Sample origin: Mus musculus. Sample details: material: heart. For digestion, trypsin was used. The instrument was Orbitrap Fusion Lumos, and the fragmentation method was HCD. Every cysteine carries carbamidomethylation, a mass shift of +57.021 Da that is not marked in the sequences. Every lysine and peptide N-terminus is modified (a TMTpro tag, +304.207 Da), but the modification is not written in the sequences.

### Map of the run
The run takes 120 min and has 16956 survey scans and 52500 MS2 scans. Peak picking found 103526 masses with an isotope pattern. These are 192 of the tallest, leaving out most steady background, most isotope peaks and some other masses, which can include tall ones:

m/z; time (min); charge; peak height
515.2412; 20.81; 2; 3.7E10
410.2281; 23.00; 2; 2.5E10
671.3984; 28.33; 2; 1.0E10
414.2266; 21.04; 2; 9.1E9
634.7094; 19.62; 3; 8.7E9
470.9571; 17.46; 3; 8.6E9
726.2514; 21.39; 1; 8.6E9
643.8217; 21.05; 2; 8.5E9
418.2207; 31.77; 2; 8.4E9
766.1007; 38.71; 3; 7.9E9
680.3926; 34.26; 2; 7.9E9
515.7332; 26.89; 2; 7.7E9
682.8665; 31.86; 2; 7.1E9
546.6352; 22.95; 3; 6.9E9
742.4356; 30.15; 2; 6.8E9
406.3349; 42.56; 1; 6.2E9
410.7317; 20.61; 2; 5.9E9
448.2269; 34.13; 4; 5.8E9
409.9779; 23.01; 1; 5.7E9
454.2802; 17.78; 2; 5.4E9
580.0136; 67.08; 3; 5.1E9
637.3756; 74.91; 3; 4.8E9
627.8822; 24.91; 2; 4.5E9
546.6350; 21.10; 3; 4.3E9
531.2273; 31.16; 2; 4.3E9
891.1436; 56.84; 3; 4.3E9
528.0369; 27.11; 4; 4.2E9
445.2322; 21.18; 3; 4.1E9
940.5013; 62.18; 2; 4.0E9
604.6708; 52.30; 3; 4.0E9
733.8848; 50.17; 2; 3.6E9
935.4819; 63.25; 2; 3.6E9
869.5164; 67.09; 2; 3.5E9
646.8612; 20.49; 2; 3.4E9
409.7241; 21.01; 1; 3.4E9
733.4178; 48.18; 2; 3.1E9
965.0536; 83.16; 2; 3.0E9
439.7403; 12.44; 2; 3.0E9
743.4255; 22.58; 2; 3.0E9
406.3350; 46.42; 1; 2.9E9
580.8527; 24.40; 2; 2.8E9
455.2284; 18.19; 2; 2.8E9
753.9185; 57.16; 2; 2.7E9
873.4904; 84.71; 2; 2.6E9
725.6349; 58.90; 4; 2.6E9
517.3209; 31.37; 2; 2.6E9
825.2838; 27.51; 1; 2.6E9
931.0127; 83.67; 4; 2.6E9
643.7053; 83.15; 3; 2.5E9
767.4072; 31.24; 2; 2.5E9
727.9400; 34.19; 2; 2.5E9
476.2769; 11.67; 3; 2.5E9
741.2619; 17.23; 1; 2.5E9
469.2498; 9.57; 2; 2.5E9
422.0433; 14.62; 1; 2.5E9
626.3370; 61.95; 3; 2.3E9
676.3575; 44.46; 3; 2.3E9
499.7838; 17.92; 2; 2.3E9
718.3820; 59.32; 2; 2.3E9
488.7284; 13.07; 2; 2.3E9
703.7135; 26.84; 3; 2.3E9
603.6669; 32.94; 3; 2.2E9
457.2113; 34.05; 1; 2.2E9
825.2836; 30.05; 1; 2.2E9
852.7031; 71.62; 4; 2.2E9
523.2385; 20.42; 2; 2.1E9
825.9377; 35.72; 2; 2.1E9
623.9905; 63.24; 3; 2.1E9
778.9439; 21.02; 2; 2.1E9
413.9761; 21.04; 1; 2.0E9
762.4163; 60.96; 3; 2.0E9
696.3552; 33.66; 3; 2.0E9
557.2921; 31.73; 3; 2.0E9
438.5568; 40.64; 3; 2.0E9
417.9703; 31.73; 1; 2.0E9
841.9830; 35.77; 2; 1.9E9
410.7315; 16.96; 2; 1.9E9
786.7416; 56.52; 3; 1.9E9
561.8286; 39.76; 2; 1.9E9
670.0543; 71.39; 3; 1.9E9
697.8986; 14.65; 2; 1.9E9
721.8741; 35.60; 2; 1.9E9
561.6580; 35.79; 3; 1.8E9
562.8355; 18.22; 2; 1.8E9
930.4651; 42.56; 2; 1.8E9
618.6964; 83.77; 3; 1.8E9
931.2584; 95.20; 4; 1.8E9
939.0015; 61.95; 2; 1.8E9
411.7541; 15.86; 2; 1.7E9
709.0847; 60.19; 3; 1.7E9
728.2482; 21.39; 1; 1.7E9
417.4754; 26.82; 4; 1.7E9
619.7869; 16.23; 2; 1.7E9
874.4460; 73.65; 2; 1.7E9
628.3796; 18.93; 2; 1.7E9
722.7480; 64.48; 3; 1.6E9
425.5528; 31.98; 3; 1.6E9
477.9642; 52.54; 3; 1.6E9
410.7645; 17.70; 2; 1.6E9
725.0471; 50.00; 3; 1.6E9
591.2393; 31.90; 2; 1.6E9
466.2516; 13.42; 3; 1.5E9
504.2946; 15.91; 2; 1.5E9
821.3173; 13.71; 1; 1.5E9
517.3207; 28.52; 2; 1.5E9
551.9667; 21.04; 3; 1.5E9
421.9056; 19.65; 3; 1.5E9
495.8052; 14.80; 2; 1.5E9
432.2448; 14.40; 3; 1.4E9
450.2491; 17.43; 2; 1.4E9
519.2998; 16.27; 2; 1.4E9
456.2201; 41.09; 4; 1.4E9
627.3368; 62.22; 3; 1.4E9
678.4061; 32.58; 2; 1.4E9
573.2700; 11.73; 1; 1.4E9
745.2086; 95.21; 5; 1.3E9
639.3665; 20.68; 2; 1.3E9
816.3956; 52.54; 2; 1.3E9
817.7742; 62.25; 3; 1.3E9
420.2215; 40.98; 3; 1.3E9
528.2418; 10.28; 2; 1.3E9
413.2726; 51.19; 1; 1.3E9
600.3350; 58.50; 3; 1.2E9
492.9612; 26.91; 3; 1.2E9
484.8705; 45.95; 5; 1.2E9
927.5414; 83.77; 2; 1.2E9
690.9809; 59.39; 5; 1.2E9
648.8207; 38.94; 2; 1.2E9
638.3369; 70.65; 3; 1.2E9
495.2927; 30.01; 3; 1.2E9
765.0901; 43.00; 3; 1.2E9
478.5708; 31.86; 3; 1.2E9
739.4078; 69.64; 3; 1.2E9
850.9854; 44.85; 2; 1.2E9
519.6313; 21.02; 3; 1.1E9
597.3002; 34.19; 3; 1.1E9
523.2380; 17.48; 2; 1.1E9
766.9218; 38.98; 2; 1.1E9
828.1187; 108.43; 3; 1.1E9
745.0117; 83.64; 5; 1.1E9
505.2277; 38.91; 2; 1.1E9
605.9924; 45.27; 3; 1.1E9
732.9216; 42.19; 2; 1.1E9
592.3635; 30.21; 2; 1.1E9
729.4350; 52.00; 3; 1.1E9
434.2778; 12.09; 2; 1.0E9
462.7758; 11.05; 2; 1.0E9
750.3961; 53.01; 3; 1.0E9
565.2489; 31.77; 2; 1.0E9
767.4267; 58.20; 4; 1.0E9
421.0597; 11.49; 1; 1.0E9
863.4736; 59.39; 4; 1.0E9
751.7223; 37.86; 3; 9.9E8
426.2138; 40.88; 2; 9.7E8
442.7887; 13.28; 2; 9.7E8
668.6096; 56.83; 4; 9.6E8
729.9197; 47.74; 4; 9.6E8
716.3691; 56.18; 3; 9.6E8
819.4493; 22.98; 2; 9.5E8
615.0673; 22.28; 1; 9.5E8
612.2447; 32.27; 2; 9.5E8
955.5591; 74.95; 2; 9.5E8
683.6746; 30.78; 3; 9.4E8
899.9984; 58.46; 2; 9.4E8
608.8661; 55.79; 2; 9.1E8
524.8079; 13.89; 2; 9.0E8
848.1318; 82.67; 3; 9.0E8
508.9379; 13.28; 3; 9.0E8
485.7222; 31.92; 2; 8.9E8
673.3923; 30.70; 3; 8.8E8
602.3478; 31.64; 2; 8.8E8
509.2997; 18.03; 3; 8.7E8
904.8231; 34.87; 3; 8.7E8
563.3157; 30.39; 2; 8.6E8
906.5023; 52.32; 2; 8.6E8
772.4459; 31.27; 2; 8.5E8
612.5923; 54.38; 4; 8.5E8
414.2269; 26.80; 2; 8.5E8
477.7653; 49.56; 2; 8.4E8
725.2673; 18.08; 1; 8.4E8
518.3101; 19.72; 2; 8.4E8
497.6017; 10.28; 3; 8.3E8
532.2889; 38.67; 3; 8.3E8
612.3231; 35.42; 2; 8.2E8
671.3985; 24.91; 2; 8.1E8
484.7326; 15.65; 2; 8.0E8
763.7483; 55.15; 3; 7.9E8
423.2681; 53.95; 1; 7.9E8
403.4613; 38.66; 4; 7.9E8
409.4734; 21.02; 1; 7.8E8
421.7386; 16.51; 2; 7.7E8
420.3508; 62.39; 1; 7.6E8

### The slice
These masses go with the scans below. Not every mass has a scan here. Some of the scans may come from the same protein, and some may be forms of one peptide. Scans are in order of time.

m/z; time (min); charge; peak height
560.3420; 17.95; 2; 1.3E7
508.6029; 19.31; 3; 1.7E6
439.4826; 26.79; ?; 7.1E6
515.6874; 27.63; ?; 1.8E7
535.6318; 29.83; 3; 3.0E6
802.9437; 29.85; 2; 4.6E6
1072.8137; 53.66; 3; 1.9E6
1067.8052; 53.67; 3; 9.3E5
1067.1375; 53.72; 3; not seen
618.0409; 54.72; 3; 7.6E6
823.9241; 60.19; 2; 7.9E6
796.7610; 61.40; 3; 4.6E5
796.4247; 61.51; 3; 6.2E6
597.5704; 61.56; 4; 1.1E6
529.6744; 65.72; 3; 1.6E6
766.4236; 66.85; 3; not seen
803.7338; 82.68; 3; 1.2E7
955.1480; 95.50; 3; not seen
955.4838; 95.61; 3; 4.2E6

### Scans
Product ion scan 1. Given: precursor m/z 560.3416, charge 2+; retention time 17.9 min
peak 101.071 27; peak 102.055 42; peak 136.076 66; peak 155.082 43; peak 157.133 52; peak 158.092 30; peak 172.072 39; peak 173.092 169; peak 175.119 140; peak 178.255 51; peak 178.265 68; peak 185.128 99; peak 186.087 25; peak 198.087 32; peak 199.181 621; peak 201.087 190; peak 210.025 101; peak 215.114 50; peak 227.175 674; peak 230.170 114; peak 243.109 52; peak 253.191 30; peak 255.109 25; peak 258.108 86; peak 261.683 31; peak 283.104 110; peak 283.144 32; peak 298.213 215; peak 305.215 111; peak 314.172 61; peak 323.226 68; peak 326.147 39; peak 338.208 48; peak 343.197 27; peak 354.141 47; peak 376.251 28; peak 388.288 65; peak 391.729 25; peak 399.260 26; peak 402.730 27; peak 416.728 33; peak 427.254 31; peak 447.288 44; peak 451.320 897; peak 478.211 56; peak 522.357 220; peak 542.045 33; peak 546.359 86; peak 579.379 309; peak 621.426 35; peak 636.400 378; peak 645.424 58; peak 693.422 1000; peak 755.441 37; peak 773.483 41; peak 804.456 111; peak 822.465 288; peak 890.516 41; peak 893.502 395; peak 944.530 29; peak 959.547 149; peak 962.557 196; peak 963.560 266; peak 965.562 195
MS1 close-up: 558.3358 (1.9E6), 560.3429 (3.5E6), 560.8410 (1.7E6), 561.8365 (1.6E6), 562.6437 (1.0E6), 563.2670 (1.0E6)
Marked peaks:
m/z 175.119: y1+ +R
m/z 376.251: b1+ +A
m/z 447.288: b2+ +A
m/z 546.359: b3+ +V
m/z 645.424: b4+ +V
m/z 773.483: b5+ +Q
m/z 158.092: y1-NH3+
m/z 101.071: immonium Q
m/z 305.215: intact tag
Proposed peptides:
* AAVVQTAR (fairly high)

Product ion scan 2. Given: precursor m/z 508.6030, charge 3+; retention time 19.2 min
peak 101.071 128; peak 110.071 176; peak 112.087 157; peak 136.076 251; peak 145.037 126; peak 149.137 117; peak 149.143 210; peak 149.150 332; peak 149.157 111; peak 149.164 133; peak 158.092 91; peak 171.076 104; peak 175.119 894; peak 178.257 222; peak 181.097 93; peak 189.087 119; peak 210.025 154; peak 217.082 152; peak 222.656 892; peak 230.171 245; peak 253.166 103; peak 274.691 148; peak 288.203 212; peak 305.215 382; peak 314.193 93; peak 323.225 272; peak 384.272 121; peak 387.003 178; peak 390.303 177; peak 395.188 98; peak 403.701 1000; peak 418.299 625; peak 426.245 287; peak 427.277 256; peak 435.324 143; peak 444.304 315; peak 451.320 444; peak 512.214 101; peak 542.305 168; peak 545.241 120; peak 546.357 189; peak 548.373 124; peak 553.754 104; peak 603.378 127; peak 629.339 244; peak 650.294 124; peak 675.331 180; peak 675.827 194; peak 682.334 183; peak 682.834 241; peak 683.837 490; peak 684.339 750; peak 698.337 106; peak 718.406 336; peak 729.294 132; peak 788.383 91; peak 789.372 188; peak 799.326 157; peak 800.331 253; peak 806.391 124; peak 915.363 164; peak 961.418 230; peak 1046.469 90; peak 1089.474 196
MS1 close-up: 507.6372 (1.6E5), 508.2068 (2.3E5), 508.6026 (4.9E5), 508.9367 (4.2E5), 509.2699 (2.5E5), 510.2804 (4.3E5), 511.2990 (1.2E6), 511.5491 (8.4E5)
Marked peaks:
m/z 175.119: y1+ +R
m/z 444.304: y3+ +LR
m/z 222.656: y3++
m/z 806.391: y6+ +CSD
m/z 403.701: y6++
m/z 553.754: y9++ +QGD
m/z 418.299: b1+ +L
m/z 546.357: b2+ +Q
m/z 603.378: b3+ +G
m/z 718.406: b4+ +D
m/z 158.092: y1-NH3+
m/z 314.193: y2-NH3+
m/z 427.277: y3-NH3+
m/z 542.305: y4-NH3+
m/z 629.339: y5-NH3+
m/z 788.383: y6-H2O+
m/z 789.372: y6-NH3+
m/z 395.188: y6-NH3++
m/z 961.418: y8-NH3+
m/z 1089.474: y9-NH3+
m/z 545.241: y9-NH3++
m/z 390.303: a1+
m/z 101.071: immonium Q
m/z 112.087: immonium R-NH3
m/z 305.215: intact tag
Proposed peptides:
* LQGDCSDLRR (high)

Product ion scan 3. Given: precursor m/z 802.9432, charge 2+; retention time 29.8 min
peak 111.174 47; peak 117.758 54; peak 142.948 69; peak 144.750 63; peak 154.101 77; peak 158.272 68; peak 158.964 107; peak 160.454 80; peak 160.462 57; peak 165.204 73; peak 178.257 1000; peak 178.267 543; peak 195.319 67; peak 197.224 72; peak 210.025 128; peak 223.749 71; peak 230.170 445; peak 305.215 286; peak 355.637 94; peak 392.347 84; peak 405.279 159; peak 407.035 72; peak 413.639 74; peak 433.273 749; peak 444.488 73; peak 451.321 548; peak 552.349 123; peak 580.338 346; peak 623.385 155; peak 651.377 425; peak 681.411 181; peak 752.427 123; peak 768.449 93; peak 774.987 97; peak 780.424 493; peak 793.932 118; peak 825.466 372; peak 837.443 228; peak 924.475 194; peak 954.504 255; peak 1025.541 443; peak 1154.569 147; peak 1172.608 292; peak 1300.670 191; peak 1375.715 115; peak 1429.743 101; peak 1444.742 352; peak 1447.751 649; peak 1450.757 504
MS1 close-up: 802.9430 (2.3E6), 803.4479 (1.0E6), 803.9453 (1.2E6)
Marked peaks:
m/z 451.321: y1+ +K
m/z 681.411: y3+ +TE
m/z 768.449: y4+ +S
m/z 825.466: y5+ +G
m/z 954.504: y6+ +E
m/z 1172.608: y8+ +FA
m/z 433.273: b1+ +Q
m/z 580.338: b2+ +F
m/z 651.377: b3+ +A
m/z 780.424: b4+ +E
m/z 837.443: b5+ +G
m/z 924.475: b6+ +S
m/z 1154.569: b8+ +TE
m/z 405.279: a1+
m/z 552.349: a2+
m/z 623.385: a3+
m/z 752.427: a4+
m/z 793.932: precursor-H2O++
m/z 305.215: intact tag
Proposed peptides:
* QFAEGSTEK (high)

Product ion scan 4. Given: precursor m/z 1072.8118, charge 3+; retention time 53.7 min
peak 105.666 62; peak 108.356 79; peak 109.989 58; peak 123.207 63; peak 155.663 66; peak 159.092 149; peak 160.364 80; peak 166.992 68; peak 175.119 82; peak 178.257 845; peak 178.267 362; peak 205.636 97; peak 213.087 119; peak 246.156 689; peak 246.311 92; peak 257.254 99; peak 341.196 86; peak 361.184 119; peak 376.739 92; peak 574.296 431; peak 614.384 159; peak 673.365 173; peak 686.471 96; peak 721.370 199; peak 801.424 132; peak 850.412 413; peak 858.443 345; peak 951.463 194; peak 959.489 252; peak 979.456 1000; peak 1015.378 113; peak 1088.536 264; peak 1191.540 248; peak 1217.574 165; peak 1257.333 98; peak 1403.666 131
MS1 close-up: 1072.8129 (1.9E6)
Marked peaks:
m/z 175.119: y1+ +R
m/z 246.156: y2+ +A
m/z 361.184: y3+ +D
m/z 574.296: y6+ +GGV
m/z 673.365: y7+ +V
m/z 801.424: y9+ +GA
m/z 858.443: y10+ +G
m/z 959.489: y11+ +T
m/z 1088.536: y12+ +E
m/z 1217.574: y13+ +E
m/z 1403.666: y14+ +W
m/z 721.370: b4+
m/z 850.412: b5+ +E
m/z 979.456: b6+ +E
m/z 1191.540: b8+ +PD
m/z 951.463: a6+
m/z 213.087: int. PD
m/z 159.092: immonium W
Proposed peptides:
* DATEEEPDM[+15.9949]NGDTSWEETGGAVGGVDAR with an M+1 precursor (medium)
* DATEEEPDM[+15.9949]N[+0.9840]GDTSWEETGGAVGGVDAR (very low)
* DATEEEPDMNGDTSW[+15.9949]EETGGAVGGVDAR with an M+1 precursor (very low)

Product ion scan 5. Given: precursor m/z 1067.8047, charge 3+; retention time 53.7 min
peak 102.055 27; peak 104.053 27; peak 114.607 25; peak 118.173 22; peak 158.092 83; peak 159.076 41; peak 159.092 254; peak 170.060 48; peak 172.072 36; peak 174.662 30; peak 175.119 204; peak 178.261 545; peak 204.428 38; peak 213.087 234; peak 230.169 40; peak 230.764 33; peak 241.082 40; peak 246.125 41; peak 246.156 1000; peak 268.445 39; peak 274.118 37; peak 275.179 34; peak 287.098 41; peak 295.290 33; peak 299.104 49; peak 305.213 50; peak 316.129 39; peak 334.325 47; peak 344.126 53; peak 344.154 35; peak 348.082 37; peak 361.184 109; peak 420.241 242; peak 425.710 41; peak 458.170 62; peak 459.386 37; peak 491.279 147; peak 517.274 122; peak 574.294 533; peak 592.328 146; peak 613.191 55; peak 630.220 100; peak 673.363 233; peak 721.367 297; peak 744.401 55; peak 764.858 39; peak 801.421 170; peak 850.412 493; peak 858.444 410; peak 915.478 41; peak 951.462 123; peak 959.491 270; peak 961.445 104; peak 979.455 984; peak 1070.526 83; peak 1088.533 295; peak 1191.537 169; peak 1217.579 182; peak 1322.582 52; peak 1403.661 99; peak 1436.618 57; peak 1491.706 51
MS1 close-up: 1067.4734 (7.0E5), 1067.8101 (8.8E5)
Marked peaks:
m/z 175.119: y1+ +R
m/z 246.156: y2+ +A
m/z 361.184: y3+ +D
m/z 517.274: y5+ +GV
m/z 574.294: y6+ +G
m/z 673.363: y7+ +V
m/z 744.401: y8+ +A
m/z 801.421: y9+ +G
m/z 858.444: y10+ +G
m/z 959.491: y11+ +T
m/z 1088.533: y12+ +E
m/z 1217.579: y13+ +E
m/z 1403.661: y14+ +W
m/z 420.241: b1+ +D
m/z 491.279: b2+ +A
m/z 592.328: b3+ +T
m/z 721.367: b4+ +E
m/z 850.412: b5+ +E
m/z 979.455: b6+ +E
m/z 1191.537: b8+ +PD
m/z 1322.582: b9+ +M
m/z 1436.618: b10+ +N
m/z 158.092: y1-NH3+
m/z 344.154: y3-NH3+
m/z 1070.526: y12-H2O+
m/z 961.445: b6-H2O+
m/z 951.462: a6+
m/z 159.076: int. TG
m/z 172.072: int. NG
m/z 213.087: int. PD
m/z 246.125: int. SW-CO
m/z 274.118: int. SW
m/z 287.098: int. NGD
m/z 316.129: int. WE
m/z 344.126: int. PDM
m/z 458.170: int. PDMN
m/z 630.220: int. PDMNGD
m/z 102.055: immonium E
m/z 104.053: immonium M
m/z 159.092: immonium W
m/z 305.213: intact tag
Proposed peptides:
* DATEEEPDMNGDTSWEETGGAVGGVDAR with an M+2 precursor (fairly high)

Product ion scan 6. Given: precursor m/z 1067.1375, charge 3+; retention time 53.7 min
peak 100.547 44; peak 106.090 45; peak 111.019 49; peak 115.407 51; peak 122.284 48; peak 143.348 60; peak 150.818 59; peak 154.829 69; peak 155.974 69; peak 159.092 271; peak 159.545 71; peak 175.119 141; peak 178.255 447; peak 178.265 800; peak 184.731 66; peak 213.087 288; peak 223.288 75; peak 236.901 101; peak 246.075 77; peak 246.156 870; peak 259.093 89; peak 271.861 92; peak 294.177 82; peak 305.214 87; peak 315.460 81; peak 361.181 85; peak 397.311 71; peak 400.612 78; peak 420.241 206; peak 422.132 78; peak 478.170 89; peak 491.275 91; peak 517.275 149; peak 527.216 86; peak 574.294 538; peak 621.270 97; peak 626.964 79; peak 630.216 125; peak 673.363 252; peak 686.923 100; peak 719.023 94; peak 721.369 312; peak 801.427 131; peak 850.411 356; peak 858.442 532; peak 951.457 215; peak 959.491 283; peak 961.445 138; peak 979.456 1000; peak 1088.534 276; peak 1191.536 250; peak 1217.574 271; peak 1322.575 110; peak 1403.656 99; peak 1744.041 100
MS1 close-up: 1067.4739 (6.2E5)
Marked peaks:
m/z 175.119: y1+ +R
m/z 246.156: y2+ +A
m/z 361.181: y3+ +D
m/z 517.275: y5+ +GV
m/z 574.294: y6+ +G
m/z 673.363: y7+ +V
m/z 801.427: y9+ +GA
m/z 858.442: y10+ +G
m/z 959.491: y11+ +T
m/z 1088.534: y12+ +E
m/z 1217.574: y13+ +E
m/z 1403.656: y14+ +W
m/z 420.241: b1+ +D
m/z 491.275: b2+ +A
m/z 721.369: b4+ +TE
m/z 850.411: b5+ +E
m/z 979.456: b6+ +E
m/z 1191.536: b8+ +PD
m/z 1322.575: b9+ +M
m/z 961.445: b6-H2O+
m/z 951.457: a6+
m/z 213.087: int. PD
m/z 259.093: int. EE
m/z 630.216: int. PDMNGD
m/z 159.092: immonium W
m/z 305.214: intact tag
Proposed peptides:
* DATEEEPDMNGDTSWEETGGAVGGVDAR (high)

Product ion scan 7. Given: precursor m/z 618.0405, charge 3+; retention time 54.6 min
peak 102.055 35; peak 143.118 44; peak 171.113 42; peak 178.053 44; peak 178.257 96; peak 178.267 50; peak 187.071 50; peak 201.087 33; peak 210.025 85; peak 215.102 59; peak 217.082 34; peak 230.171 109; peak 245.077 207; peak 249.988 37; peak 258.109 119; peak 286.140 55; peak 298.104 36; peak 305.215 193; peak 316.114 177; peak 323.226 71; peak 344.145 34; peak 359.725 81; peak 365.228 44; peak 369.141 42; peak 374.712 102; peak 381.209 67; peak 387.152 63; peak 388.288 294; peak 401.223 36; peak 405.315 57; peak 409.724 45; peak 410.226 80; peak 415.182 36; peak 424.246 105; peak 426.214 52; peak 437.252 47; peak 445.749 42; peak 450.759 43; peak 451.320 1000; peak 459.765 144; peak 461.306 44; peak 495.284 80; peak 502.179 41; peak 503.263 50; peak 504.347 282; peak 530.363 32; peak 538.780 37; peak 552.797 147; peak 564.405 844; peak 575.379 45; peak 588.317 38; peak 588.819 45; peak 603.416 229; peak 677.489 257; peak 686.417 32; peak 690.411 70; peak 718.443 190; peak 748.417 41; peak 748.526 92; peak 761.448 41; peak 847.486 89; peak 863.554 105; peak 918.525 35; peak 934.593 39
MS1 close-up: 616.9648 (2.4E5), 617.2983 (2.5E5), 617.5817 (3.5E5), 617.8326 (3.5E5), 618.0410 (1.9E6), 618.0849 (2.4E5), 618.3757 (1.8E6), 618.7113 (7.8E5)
Marked peaks:
m/z 451.320: y1+ +K
m/z 564.405: y2+ +I
m/z 677.489: y3+ +L
m/z 748.526: y4+ +A
m/z 863.554: y5+ +D
m/z 748.417: b4+
m/z 305.215: intact tag
Proposed peptides:
* DLQSQIDALIK (fairly high)

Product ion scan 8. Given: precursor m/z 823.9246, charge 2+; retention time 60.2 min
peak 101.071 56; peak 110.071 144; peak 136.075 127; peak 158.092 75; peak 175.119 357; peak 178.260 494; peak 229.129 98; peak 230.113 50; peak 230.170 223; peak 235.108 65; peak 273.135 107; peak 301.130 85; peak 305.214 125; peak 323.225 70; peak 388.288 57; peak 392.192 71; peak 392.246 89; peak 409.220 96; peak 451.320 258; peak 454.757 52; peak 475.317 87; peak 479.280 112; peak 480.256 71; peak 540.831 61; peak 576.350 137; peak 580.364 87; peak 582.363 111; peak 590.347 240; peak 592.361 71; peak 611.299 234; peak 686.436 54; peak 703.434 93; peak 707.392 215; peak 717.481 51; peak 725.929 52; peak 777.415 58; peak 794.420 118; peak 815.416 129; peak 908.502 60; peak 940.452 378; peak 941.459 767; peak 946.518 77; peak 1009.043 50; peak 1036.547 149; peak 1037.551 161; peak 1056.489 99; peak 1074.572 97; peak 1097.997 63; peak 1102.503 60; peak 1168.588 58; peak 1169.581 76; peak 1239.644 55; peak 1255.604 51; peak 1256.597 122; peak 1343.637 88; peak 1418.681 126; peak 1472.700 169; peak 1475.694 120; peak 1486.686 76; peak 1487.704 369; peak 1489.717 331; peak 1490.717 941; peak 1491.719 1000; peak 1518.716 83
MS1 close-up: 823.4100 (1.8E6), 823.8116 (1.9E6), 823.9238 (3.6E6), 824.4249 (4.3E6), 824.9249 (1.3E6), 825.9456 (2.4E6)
Marked peaks:
m/z 175.119: y1+ +R
m/z 409.220: y3+ +YA
m/z 480.256: y4+ +A
m/z 611.299: y5+ +M
m/z 940.452: y8+ +SIE
m/z 1255.604: y11+ +SLD
m/z 392.246: b1+ +S
m/z 479.280: b2+ +S
m/z 592.361: b3+ +L
m/z 707.392: b4+ +D
m/z 794.420: b5+ +S
m/z 1036.547: b7+ +IE
m/z 158.092: y1-NH3+
m/z 229.129: y2-NH3+
m/z 392.192: y3-NH3+
m/z 815.416: precursor-NH3++
m/z 136.075: immonium Y
m/z 305.214: intact tag
m/z 1037.551: b7+ 13C
Proposed peptides:
* SSLDSIEMAYAR (high)

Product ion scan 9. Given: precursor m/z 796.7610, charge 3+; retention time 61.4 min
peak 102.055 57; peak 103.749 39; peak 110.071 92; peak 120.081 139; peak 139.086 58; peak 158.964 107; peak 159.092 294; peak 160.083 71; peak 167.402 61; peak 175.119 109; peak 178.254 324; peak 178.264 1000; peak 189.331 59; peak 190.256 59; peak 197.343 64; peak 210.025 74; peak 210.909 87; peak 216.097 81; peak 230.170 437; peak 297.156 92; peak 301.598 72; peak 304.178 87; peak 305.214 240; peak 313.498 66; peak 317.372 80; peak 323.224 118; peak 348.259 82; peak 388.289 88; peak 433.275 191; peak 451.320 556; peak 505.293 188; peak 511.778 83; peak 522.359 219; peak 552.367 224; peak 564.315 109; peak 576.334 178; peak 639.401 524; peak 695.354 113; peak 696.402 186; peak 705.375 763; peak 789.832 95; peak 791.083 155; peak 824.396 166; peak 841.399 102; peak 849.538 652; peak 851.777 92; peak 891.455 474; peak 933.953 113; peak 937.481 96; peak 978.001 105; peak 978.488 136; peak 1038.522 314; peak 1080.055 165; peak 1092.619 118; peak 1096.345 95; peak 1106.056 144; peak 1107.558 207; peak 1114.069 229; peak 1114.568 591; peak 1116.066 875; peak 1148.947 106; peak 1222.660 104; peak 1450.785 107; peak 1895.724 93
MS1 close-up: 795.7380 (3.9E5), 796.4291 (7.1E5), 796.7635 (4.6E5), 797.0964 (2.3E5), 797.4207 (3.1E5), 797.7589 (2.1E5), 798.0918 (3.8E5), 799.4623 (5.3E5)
Marked peaks:
m/z 451.320: y1+ +K
m/z 522.359: y2+ +A
m/z 1450.785: y10+
m/z 978.001: y14++
m/z 433.275: b1+ +Q
m/z 564.315: b2+ +M
m/z 695.354: b3+ +M
m/z 824.396: b4+ +E
m/z 937.481: b5+ +L
m/z 841.399: b11++
m/z 102.055: immonium E
m/z 305.214: intact tag
Proposed peptides:
* QMMELSQEERDALAK with an M+1 precursor (fairly high)

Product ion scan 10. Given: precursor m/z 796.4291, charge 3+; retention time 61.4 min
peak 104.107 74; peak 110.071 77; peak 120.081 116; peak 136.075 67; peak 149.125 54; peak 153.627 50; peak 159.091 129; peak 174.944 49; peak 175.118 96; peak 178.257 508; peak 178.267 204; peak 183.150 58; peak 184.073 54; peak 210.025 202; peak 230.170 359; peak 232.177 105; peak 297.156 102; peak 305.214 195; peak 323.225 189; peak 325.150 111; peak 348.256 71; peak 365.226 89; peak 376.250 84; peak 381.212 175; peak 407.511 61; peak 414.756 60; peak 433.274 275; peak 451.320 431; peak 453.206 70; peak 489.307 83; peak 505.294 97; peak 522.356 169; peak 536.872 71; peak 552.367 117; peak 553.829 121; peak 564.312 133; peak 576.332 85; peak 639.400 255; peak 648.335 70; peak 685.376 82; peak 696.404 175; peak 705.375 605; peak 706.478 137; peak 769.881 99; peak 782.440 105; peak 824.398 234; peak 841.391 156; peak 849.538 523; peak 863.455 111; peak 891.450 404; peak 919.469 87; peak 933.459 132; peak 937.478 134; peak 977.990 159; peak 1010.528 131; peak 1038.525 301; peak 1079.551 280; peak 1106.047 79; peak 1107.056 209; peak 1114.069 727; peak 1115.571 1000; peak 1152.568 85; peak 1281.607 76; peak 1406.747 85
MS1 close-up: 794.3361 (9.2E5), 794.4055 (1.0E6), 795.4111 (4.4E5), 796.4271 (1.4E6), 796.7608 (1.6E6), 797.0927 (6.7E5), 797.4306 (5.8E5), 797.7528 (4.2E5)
Marked peaks:
m/z 451.320: y1+ +K
m/z 522.356: y2+ +A
m/z 706.478: y4+ +AL
m/z 489.307: y6++ +RD
m/z 553.829: y7++ +E
m/z 782.440: y11++
m/z 977.990: y14++ +MME
m/z 433.274: b1+ +Q
m/z 564.312: b2+ +M
m/z 824.398: b4+ +ME
m/z 937.478: b5+ +L
m/z 1152.568: b7+ +SQ
m/z 1281.607: b8+ +E
m/z 841.391: b11++ +ERD
m/z 933.459: b13++ +AL
m/z 919.469: b5-H2O+
m/z 305.214: intact tag
Proposed peptides:
* QMMELSQEERDALAK (fairly high)

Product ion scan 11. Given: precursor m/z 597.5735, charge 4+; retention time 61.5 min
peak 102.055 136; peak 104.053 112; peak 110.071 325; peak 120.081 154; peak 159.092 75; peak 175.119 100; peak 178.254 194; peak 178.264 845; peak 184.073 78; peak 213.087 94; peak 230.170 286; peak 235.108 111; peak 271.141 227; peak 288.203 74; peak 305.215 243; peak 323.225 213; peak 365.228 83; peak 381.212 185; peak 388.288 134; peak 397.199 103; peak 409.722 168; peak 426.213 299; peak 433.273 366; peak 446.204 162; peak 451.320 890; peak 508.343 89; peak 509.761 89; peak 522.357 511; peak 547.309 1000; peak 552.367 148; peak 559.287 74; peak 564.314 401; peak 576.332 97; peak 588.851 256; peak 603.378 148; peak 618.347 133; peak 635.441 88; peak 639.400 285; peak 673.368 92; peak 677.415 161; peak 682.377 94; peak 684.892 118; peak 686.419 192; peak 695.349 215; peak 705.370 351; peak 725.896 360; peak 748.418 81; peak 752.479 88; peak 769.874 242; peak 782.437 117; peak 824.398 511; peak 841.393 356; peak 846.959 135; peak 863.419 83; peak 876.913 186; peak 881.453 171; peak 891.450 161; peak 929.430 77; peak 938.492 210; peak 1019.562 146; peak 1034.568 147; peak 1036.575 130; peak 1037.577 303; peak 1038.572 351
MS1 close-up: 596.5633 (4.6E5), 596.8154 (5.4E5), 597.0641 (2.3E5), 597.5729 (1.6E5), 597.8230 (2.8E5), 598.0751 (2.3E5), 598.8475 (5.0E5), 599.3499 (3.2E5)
The same neutral mass as scan 10, in a different charge state and at about the same time. Shared peaks include that scan's b1+, b2+, b4+, b11++, y1+, y2+ and y11++.
Marked peaks:
m/z 451.320: y1+ +K
m/z 522.357: y2+ +A
m/z 635.441: y3+ +L
m/z 618.347: y8++
m/z 682.377: y9++ +Q
m/z 725.896: y10++ +S
m/z 782.437: y11++ +L
m/z 846.959: y12++ +E
m/z 433.273: b1+ +Q
m/z 564.314: b2+ +M
m/z 695.349: b3+ +M
m/z 824.398: b4+ +E
m/z 841.393: b11++
m/z 876.913: b12++ +A
m/z 673.368: y9-H2O++
m/z 102.055: immonium E
m/z 104.053: immonium M
m/z 305.215: intact tag
Proposed peptides:
* QMMELSQEERDALAK (fairly high)

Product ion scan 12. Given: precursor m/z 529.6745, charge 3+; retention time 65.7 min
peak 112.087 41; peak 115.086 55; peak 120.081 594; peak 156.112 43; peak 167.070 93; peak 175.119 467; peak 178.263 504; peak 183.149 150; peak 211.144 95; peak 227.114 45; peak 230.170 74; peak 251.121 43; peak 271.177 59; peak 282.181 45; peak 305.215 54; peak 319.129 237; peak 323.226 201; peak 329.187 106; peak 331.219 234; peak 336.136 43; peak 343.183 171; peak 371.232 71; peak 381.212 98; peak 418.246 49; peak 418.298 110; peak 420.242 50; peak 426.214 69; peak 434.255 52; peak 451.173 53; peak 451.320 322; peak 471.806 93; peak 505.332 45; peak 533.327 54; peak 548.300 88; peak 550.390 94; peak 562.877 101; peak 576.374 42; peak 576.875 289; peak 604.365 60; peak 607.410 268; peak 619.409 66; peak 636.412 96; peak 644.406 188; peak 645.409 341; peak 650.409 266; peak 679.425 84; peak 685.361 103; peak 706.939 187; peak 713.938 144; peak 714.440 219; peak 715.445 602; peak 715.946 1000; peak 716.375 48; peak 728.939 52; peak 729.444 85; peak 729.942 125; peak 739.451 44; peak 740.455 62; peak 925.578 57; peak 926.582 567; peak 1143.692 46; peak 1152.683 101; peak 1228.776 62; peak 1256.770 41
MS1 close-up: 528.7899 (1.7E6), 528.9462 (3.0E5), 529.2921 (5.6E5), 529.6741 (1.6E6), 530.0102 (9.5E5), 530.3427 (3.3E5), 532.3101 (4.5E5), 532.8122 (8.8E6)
Marked peaks:
m/z 175.119: y1+ +R
m/z 645.409: y5+
m/z 926.582: y8+ +PIA
m/z 418.298: b1+ +I
m/z 505.332: b2+ +S
m/z 331.219: b3++ +R
m/z 471.806: b6++ +PIA
m/z 576.875: b8++ +PI
m/z 650.409: b9++ +F
m/z 271.177: y2-NH3+
m/z 418.246: y3-NH3+
m/z 533.327: y9-NH3++
m/z 1152.683: y10-NH3+
m/z 644.406: b3-NH3+
m/z 371.232: b4-NH3++
m/z 925.578: b6-NH3+
m/z 282.181: int. PIA
m/z 112.087: immonium R-NH3
m/z 120.081: immonium F
m/z 305.215: intact tag
Proposed peptides:
* ISRPIAPIFIR (high)

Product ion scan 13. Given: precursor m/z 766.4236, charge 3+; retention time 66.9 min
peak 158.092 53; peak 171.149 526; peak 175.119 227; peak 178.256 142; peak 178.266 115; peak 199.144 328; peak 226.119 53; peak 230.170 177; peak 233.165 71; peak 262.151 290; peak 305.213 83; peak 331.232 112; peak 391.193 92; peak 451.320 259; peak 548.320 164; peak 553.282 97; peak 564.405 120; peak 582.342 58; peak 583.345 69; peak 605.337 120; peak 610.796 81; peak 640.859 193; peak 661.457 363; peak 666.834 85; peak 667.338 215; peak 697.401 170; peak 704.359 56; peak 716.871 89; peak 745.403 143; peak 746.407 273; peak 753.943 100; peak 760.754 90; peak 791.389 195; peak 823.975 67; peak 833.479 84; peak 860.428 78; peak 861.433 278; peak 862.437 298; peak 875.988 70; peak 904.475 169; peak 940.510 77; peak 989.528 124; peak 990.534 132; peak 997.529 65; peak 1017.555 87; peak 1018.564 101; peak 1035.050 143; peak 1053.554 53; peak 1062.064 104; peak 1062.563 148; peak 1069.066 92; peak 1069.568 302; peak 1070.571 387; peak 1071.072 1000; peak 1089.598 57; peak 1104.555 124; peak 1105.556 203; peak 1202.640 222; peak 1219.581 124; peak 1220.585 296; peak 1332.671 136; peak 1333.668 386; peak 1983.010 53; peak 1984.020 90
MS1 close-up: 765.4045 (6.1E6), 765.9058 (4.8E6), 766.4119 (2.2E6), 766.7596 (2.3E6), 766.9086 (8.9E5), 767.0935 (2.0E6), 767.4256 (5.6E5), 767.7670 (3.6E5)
Marked peaks:
m/z 175.119: y1+ +R
m/z 262.151: y2+ +S
m/z 391.193: y3+ +E
m/z 704.359: y6+ +AIE
m/z 791.389: y7+ +S
m/z 904.475: y8+ +L
m/z 1017.555: y9+ +L
m/z 1202.640: y11+ +NA
m/z 548.320: b4++
m/z 605.337: b5++ +N
m/z 640.859: b6++ +A
m/z 697.401: b7++ +L
m/z 753.943: b8++ +L
m/z 1018.564: b13++
m/z 158.092: y1-NH3+
m/z 823.975: b10-H2O++
m/z 1053.554: b14-NH3++
m/z 760.754: precursor-NH3+++
m/z 305.213: intact tag
Proposed peptides:
* NEKDNALLSAIEESR (high)

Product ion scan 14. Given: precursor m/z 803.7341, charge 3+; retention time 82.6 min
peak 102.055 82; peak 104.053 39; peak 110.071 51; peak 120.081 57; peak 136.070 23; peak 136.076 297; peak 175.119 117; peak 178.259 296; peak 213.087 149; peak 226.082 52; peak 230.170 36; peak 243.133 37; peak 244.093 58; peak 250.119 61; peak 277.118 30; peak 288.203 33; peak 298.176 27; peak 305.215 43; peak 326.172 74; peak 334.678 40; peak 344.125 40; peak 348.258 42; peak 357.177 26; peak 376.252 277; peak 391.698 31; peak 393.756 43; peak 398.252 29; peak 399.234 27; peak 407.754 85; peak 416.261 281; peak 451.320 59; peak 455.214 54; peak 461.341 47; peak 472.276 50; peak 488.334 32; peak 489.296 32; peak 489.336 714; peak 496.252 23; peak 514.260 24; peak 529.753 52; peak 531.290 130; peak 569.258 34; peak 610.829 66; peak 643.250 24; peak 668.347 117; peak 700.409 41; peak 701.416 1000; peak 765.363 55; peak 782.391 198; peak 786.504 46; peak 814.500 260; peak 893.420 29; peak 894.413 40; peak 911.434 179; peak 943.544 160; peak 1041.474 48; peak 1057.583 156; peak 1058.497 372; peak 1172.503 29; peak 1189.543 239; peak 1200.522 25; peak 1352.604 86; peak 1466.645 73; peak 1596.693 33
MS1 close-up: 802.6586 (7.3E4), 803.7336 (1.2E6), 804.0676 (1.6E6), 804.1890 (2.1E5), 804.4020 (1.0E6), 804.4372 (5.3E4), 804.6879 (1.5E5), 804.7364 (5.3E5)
Marked peaks:
m/z 175.119: y1+ +R
m/z 288.203: y2+ +L
m/z 416.261: y3+ +Q
m/z 531.290: y4+ +D
m/z 668.347: y5+ +H
m/z 334.678: y5++
m/z 782.391: y6+ +N
m/z 391.698: y6++
m/z 911.434: y7+ +E
m/z 1058.497: y8+ +F
m/z 529.753: y8++
m/z 1189.543: y9+ +M
m/z 1352.604: y10+ +Y
m/z 1466.645: y11+ +N
m/z 376.252: b1+ +A
m/z 489.336: b2+ +L
m/z 701.416: b4+ +PD
m/z 814.500: b5+ +I
m/z 943.544: b6+ +E
m/z 1057.583: b7+ +N
m/z 398.252: y3-H2O+
m/z 399.234: y3-NH3+
m/z 514.260: y4-NH3+
m/z 765.363: y6-NH3+
m/z 893.420: y7-H2O+
m/z 894.413: y7-NH3+
m/z 1041.474: y8-NH3+
m/z 348.258: a1+
m/z 461.341: a2+
m/z 786.504: a5+
m/z 213.087: int. PD
m/z 226.082: int. EN-H2O
m/z 243.133: int. IE
m/z 244.093: int. EN
m/z 277.118: int. FE
m/z 326.172: int. LPD
m/z 357.177: int. IEN
m/z 455.214: int. PDIE
m/z 569.258: int. PDIEN
m/z 102.055: immonium E
m/z 104.053: immonium M
m/z 110.071: immonium H
m/z 120.081: immonium F
m/z 136.076: immonium Y
m/z 305.215: intact tag
Proposed peptides:
* ALPDIENYMFENHDQLR (high)

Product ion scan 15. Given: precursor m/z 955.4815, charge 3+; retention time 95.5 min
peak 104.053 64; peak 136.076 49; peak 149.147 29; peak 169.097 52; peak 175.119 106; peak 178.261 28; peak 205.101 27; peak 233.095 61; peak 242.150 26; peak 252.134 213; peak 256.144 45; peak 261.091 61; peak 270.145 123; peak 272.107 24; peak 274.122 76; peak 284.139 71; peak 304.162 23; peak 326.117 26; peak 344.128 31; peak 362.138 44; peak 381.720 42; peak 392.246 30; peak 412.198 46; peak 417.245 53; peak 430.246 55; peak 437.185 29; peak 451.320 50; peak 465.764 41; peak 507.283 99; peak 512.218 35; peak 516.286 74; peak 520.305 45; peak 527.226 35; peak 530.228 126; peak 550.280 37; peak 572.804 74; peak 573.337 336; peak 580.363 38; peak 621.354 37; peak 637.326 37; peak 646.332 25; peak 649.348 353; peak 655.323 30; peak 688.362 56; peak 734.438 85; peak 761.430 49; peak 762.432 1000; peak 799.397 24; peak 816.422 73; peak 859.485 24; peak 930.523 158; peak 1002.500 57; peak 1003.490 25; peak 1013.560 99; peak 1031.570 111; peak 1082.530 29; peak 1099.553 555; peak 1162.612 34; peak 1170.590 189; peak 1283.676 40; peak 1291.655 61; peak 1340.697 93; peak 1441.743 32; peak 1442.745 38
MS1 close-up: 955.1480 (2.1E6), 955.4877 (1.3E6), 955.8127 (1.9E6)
Marked peaks:
m/z 175.119: y1+ +R
m/z 304.162: y2+ +E
m/z 417.245: y3+ +L
m/z 573.337: y5+ +GV
m/z 688.362: y6+ +D
m/z 816.422: y7+ +Q
m/z 1002.500: y8+ +W
m/z 1099.553: y9+ +P
m/z 550.280: y9++
m/z 1170.590: y10+ +A
m/z 1283.676: y11+ +L
m/z 1340.697: y12+ +G
m/z 1441.743: y13+ +T
m/z 392.246: b1+ +S
m/z 520.305: b2+ +Q
m/z 649.348: b3+ +E
m/z 762.432: b4+ +L
m/z 859.485: b5+ +P
m/z 930.523: b6+ +A
m/z 1031.570: b7+ +T
m/z 1162.612: b8+ +M
m/z 1291.655: b9+ +E
m/z 799.397: y7-NH3+
m/z 1082.530: y9-NH3+
m/z 1013.560: b7-H2O+
m/z 621.354: a3+
m/z 734.438: a4+
m/z 169.097: int. PA
m/z 205.101: int. TM-CO
m/z 233.095: int. TM
m/z 242.150: int. GLA
m/z 252.134: int. PAT-H2O
m/z 256.144: int. PW-CO
m/z 261.091: int. ME
m/z 270.145: int. PAT
m/z 284.139: int. PW
m/z 344.128: int. TME-H2O
m/z 362.138: int. TME
m/z 412.198: int. PWQ
m/z 527.226: int. PWQD
m/z 530.228: int. PATME
m/z 104.053: immonium M
m/z 1442.745: y13+ 13C
Proposed peptides:
* SQELPATMEMTGLAPWQDGVLER with an M+1 precursor (high)

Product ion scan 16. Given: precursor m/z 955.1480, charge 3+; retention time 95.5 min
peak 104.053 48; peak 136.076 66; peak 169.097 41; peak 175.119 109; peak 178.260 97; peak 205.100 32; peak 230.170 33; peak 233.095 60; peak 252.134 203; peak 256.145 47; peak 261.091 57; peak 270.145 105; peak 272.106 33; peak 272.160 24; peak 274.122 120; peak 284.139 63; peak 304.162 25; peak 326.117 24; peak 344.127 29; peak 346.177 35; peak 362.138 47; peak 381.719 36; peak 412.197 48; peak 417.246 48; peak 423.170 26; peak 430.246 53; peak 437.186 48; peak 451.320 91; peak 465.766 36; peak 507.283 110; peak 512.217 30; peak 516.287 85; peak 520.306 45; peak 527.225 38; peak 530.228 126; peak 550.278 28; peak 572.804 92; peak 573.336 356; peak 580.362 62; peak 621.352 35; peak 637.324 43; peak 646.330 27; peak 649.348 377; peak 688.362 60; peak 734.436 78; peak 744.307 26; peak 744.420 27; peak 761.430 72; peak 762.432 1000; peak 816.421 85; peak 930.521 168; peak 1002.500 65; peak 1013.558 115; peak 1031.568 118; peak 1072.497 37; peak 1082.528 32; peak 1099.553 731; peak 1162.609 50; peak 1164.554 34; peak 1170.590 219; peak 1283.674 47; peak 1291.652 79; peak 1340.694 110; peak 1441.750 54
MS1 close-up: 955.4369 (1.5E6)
Marked peaks:
m/z 175.119: y1+ +R
m/z 304.162: y2+ +E
m/z 417.246: y3+ +L
m/z 573.336: y5+ +GV
m/z 688.362: y6+ +D
m/z 816.421: y7+ +Q
m/z 1002.500: y8+ +W
m/z 1099.553: y9+ +P
m/z 550.278: y9++
m/z 1170.590: y10+ +A
m/z 1283.674: y11+ +L
m/z 1340.694: y12+ +G
m/z 1441.750: y13+ +T
m/z 520.306: b2+ +SQ
m/z 649.348: b3+ +E
m/z 762.432: b4+ +L
m/z 930.521: b6+ +PA
m/z 1031.568: b7+ +T
m/z 1162.609: b8+ +M
m/z 1291.652: b9+ +E
m/z 1082.528: y9-NH3+
m/z 744.420: b4-H2O+
m/z 1013.558: b7-H2O+
m/z 621.352: a3+
m/z 734.436: a4+
m/z 169.097: int. PA
m/z 205.100: int. TM-CO
m/z 233.095: int. TM
m/z 252.134: int. PAT-H2O
m/z 256.145: int. PW-CO
m/z 261.091: int. ME
m/z 270.145: int. PAT
m/z 272.160: int. TGL
m/z 284.139: int. PW
m/z 344.127: int. TME-H2O
m/z 362.138: int. TME
m/z 412.197: int. PWQ
m/z 527.225: int. PWQD
m/z 530.228: int. PATME
m/z 104.053: immonium M
Proposed peptides:
* SQELPATMEMTGLAPWQDGVLER (high)

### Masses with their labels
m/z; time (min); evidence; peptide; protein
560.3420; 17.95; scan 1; AAVVQTAR; Unc45b
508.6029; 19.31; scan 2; LQGDCSDLRR; Vwf
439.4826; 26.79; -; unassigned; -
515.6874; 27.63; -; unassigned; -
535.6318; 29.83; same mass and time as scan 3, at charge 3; QFAEGSTEK; Unc45b
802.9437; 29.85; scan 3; QFAEGSTEK; Unc45b
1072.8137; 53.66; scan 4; DATEEEPDM[+15.9949]NGDTSWEETGGAVGGVDAR with an M+1 precursor (modification uncertain); Fbxo40
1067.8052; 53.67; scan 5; DATEEEPDMNGDTSWEETGGAVGGVDAR with an M+2 precursor; Fbxo40
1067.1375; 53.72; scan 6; DATEEEPDMNGDTSWEETGGAVGGVDAR; Fbxo40
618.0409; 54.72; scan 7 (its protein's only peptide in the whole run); DLQSQIDALIK; Tcp10c (rests on one peptide)
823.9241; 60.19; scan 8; SSLDSIEMAYAR; Nup93
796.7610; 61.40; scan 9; QMMELSQEERDALAK with an M+1 precursor; Fbxo40
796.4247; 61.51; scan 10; QMMELSQEERDALAK; Fbxo40
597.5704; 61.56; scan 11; QMMELSQEERDALAK; Fbxo40
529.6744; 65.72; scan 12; ISRPIAPIFIR; Vwf
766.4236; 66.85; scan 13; NEKDNALLSAIEESR; Nup93
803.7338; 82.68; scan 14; ALPDIENYMFENHDQLR; Unc45b
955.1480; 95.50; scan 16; SQELPATMEMTGLAPWQDGVLER; Fbxo40
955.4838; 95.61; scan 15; SQELPATMEMTGLAPWQDGVLER with an M+1 precursor; Fbxo40

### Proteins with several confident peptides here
- Scans 1, 3 and 14: 3 peptides of Protein unc-45 homolog B (Unc45b, Q8CGY6). These scans cover residues 501-509, 762-778 and 908-915 of its 931 residues.
- Scans 2 and 12: 2 peptides of von Willebrand factor (Vwf, Q8CIZ8). These scans cover residues 555-564 and 1642-1652 of its 2813 residues.
- Scans 4, 5, 6, 9, 10, 11, 15 and 16: 3 peptides of F-box only protein 40 (Fbxo40, P62932). These scans cover residues 152-179, 192-206 and 276-298 of its 710 residues.
- Scans 8 and 13: 2 peptides of Nuclear pore complex protein Nup93 (Nup93, Q8BJ71). These scans cover residues 104-118 and 176-187 of its 819 residues.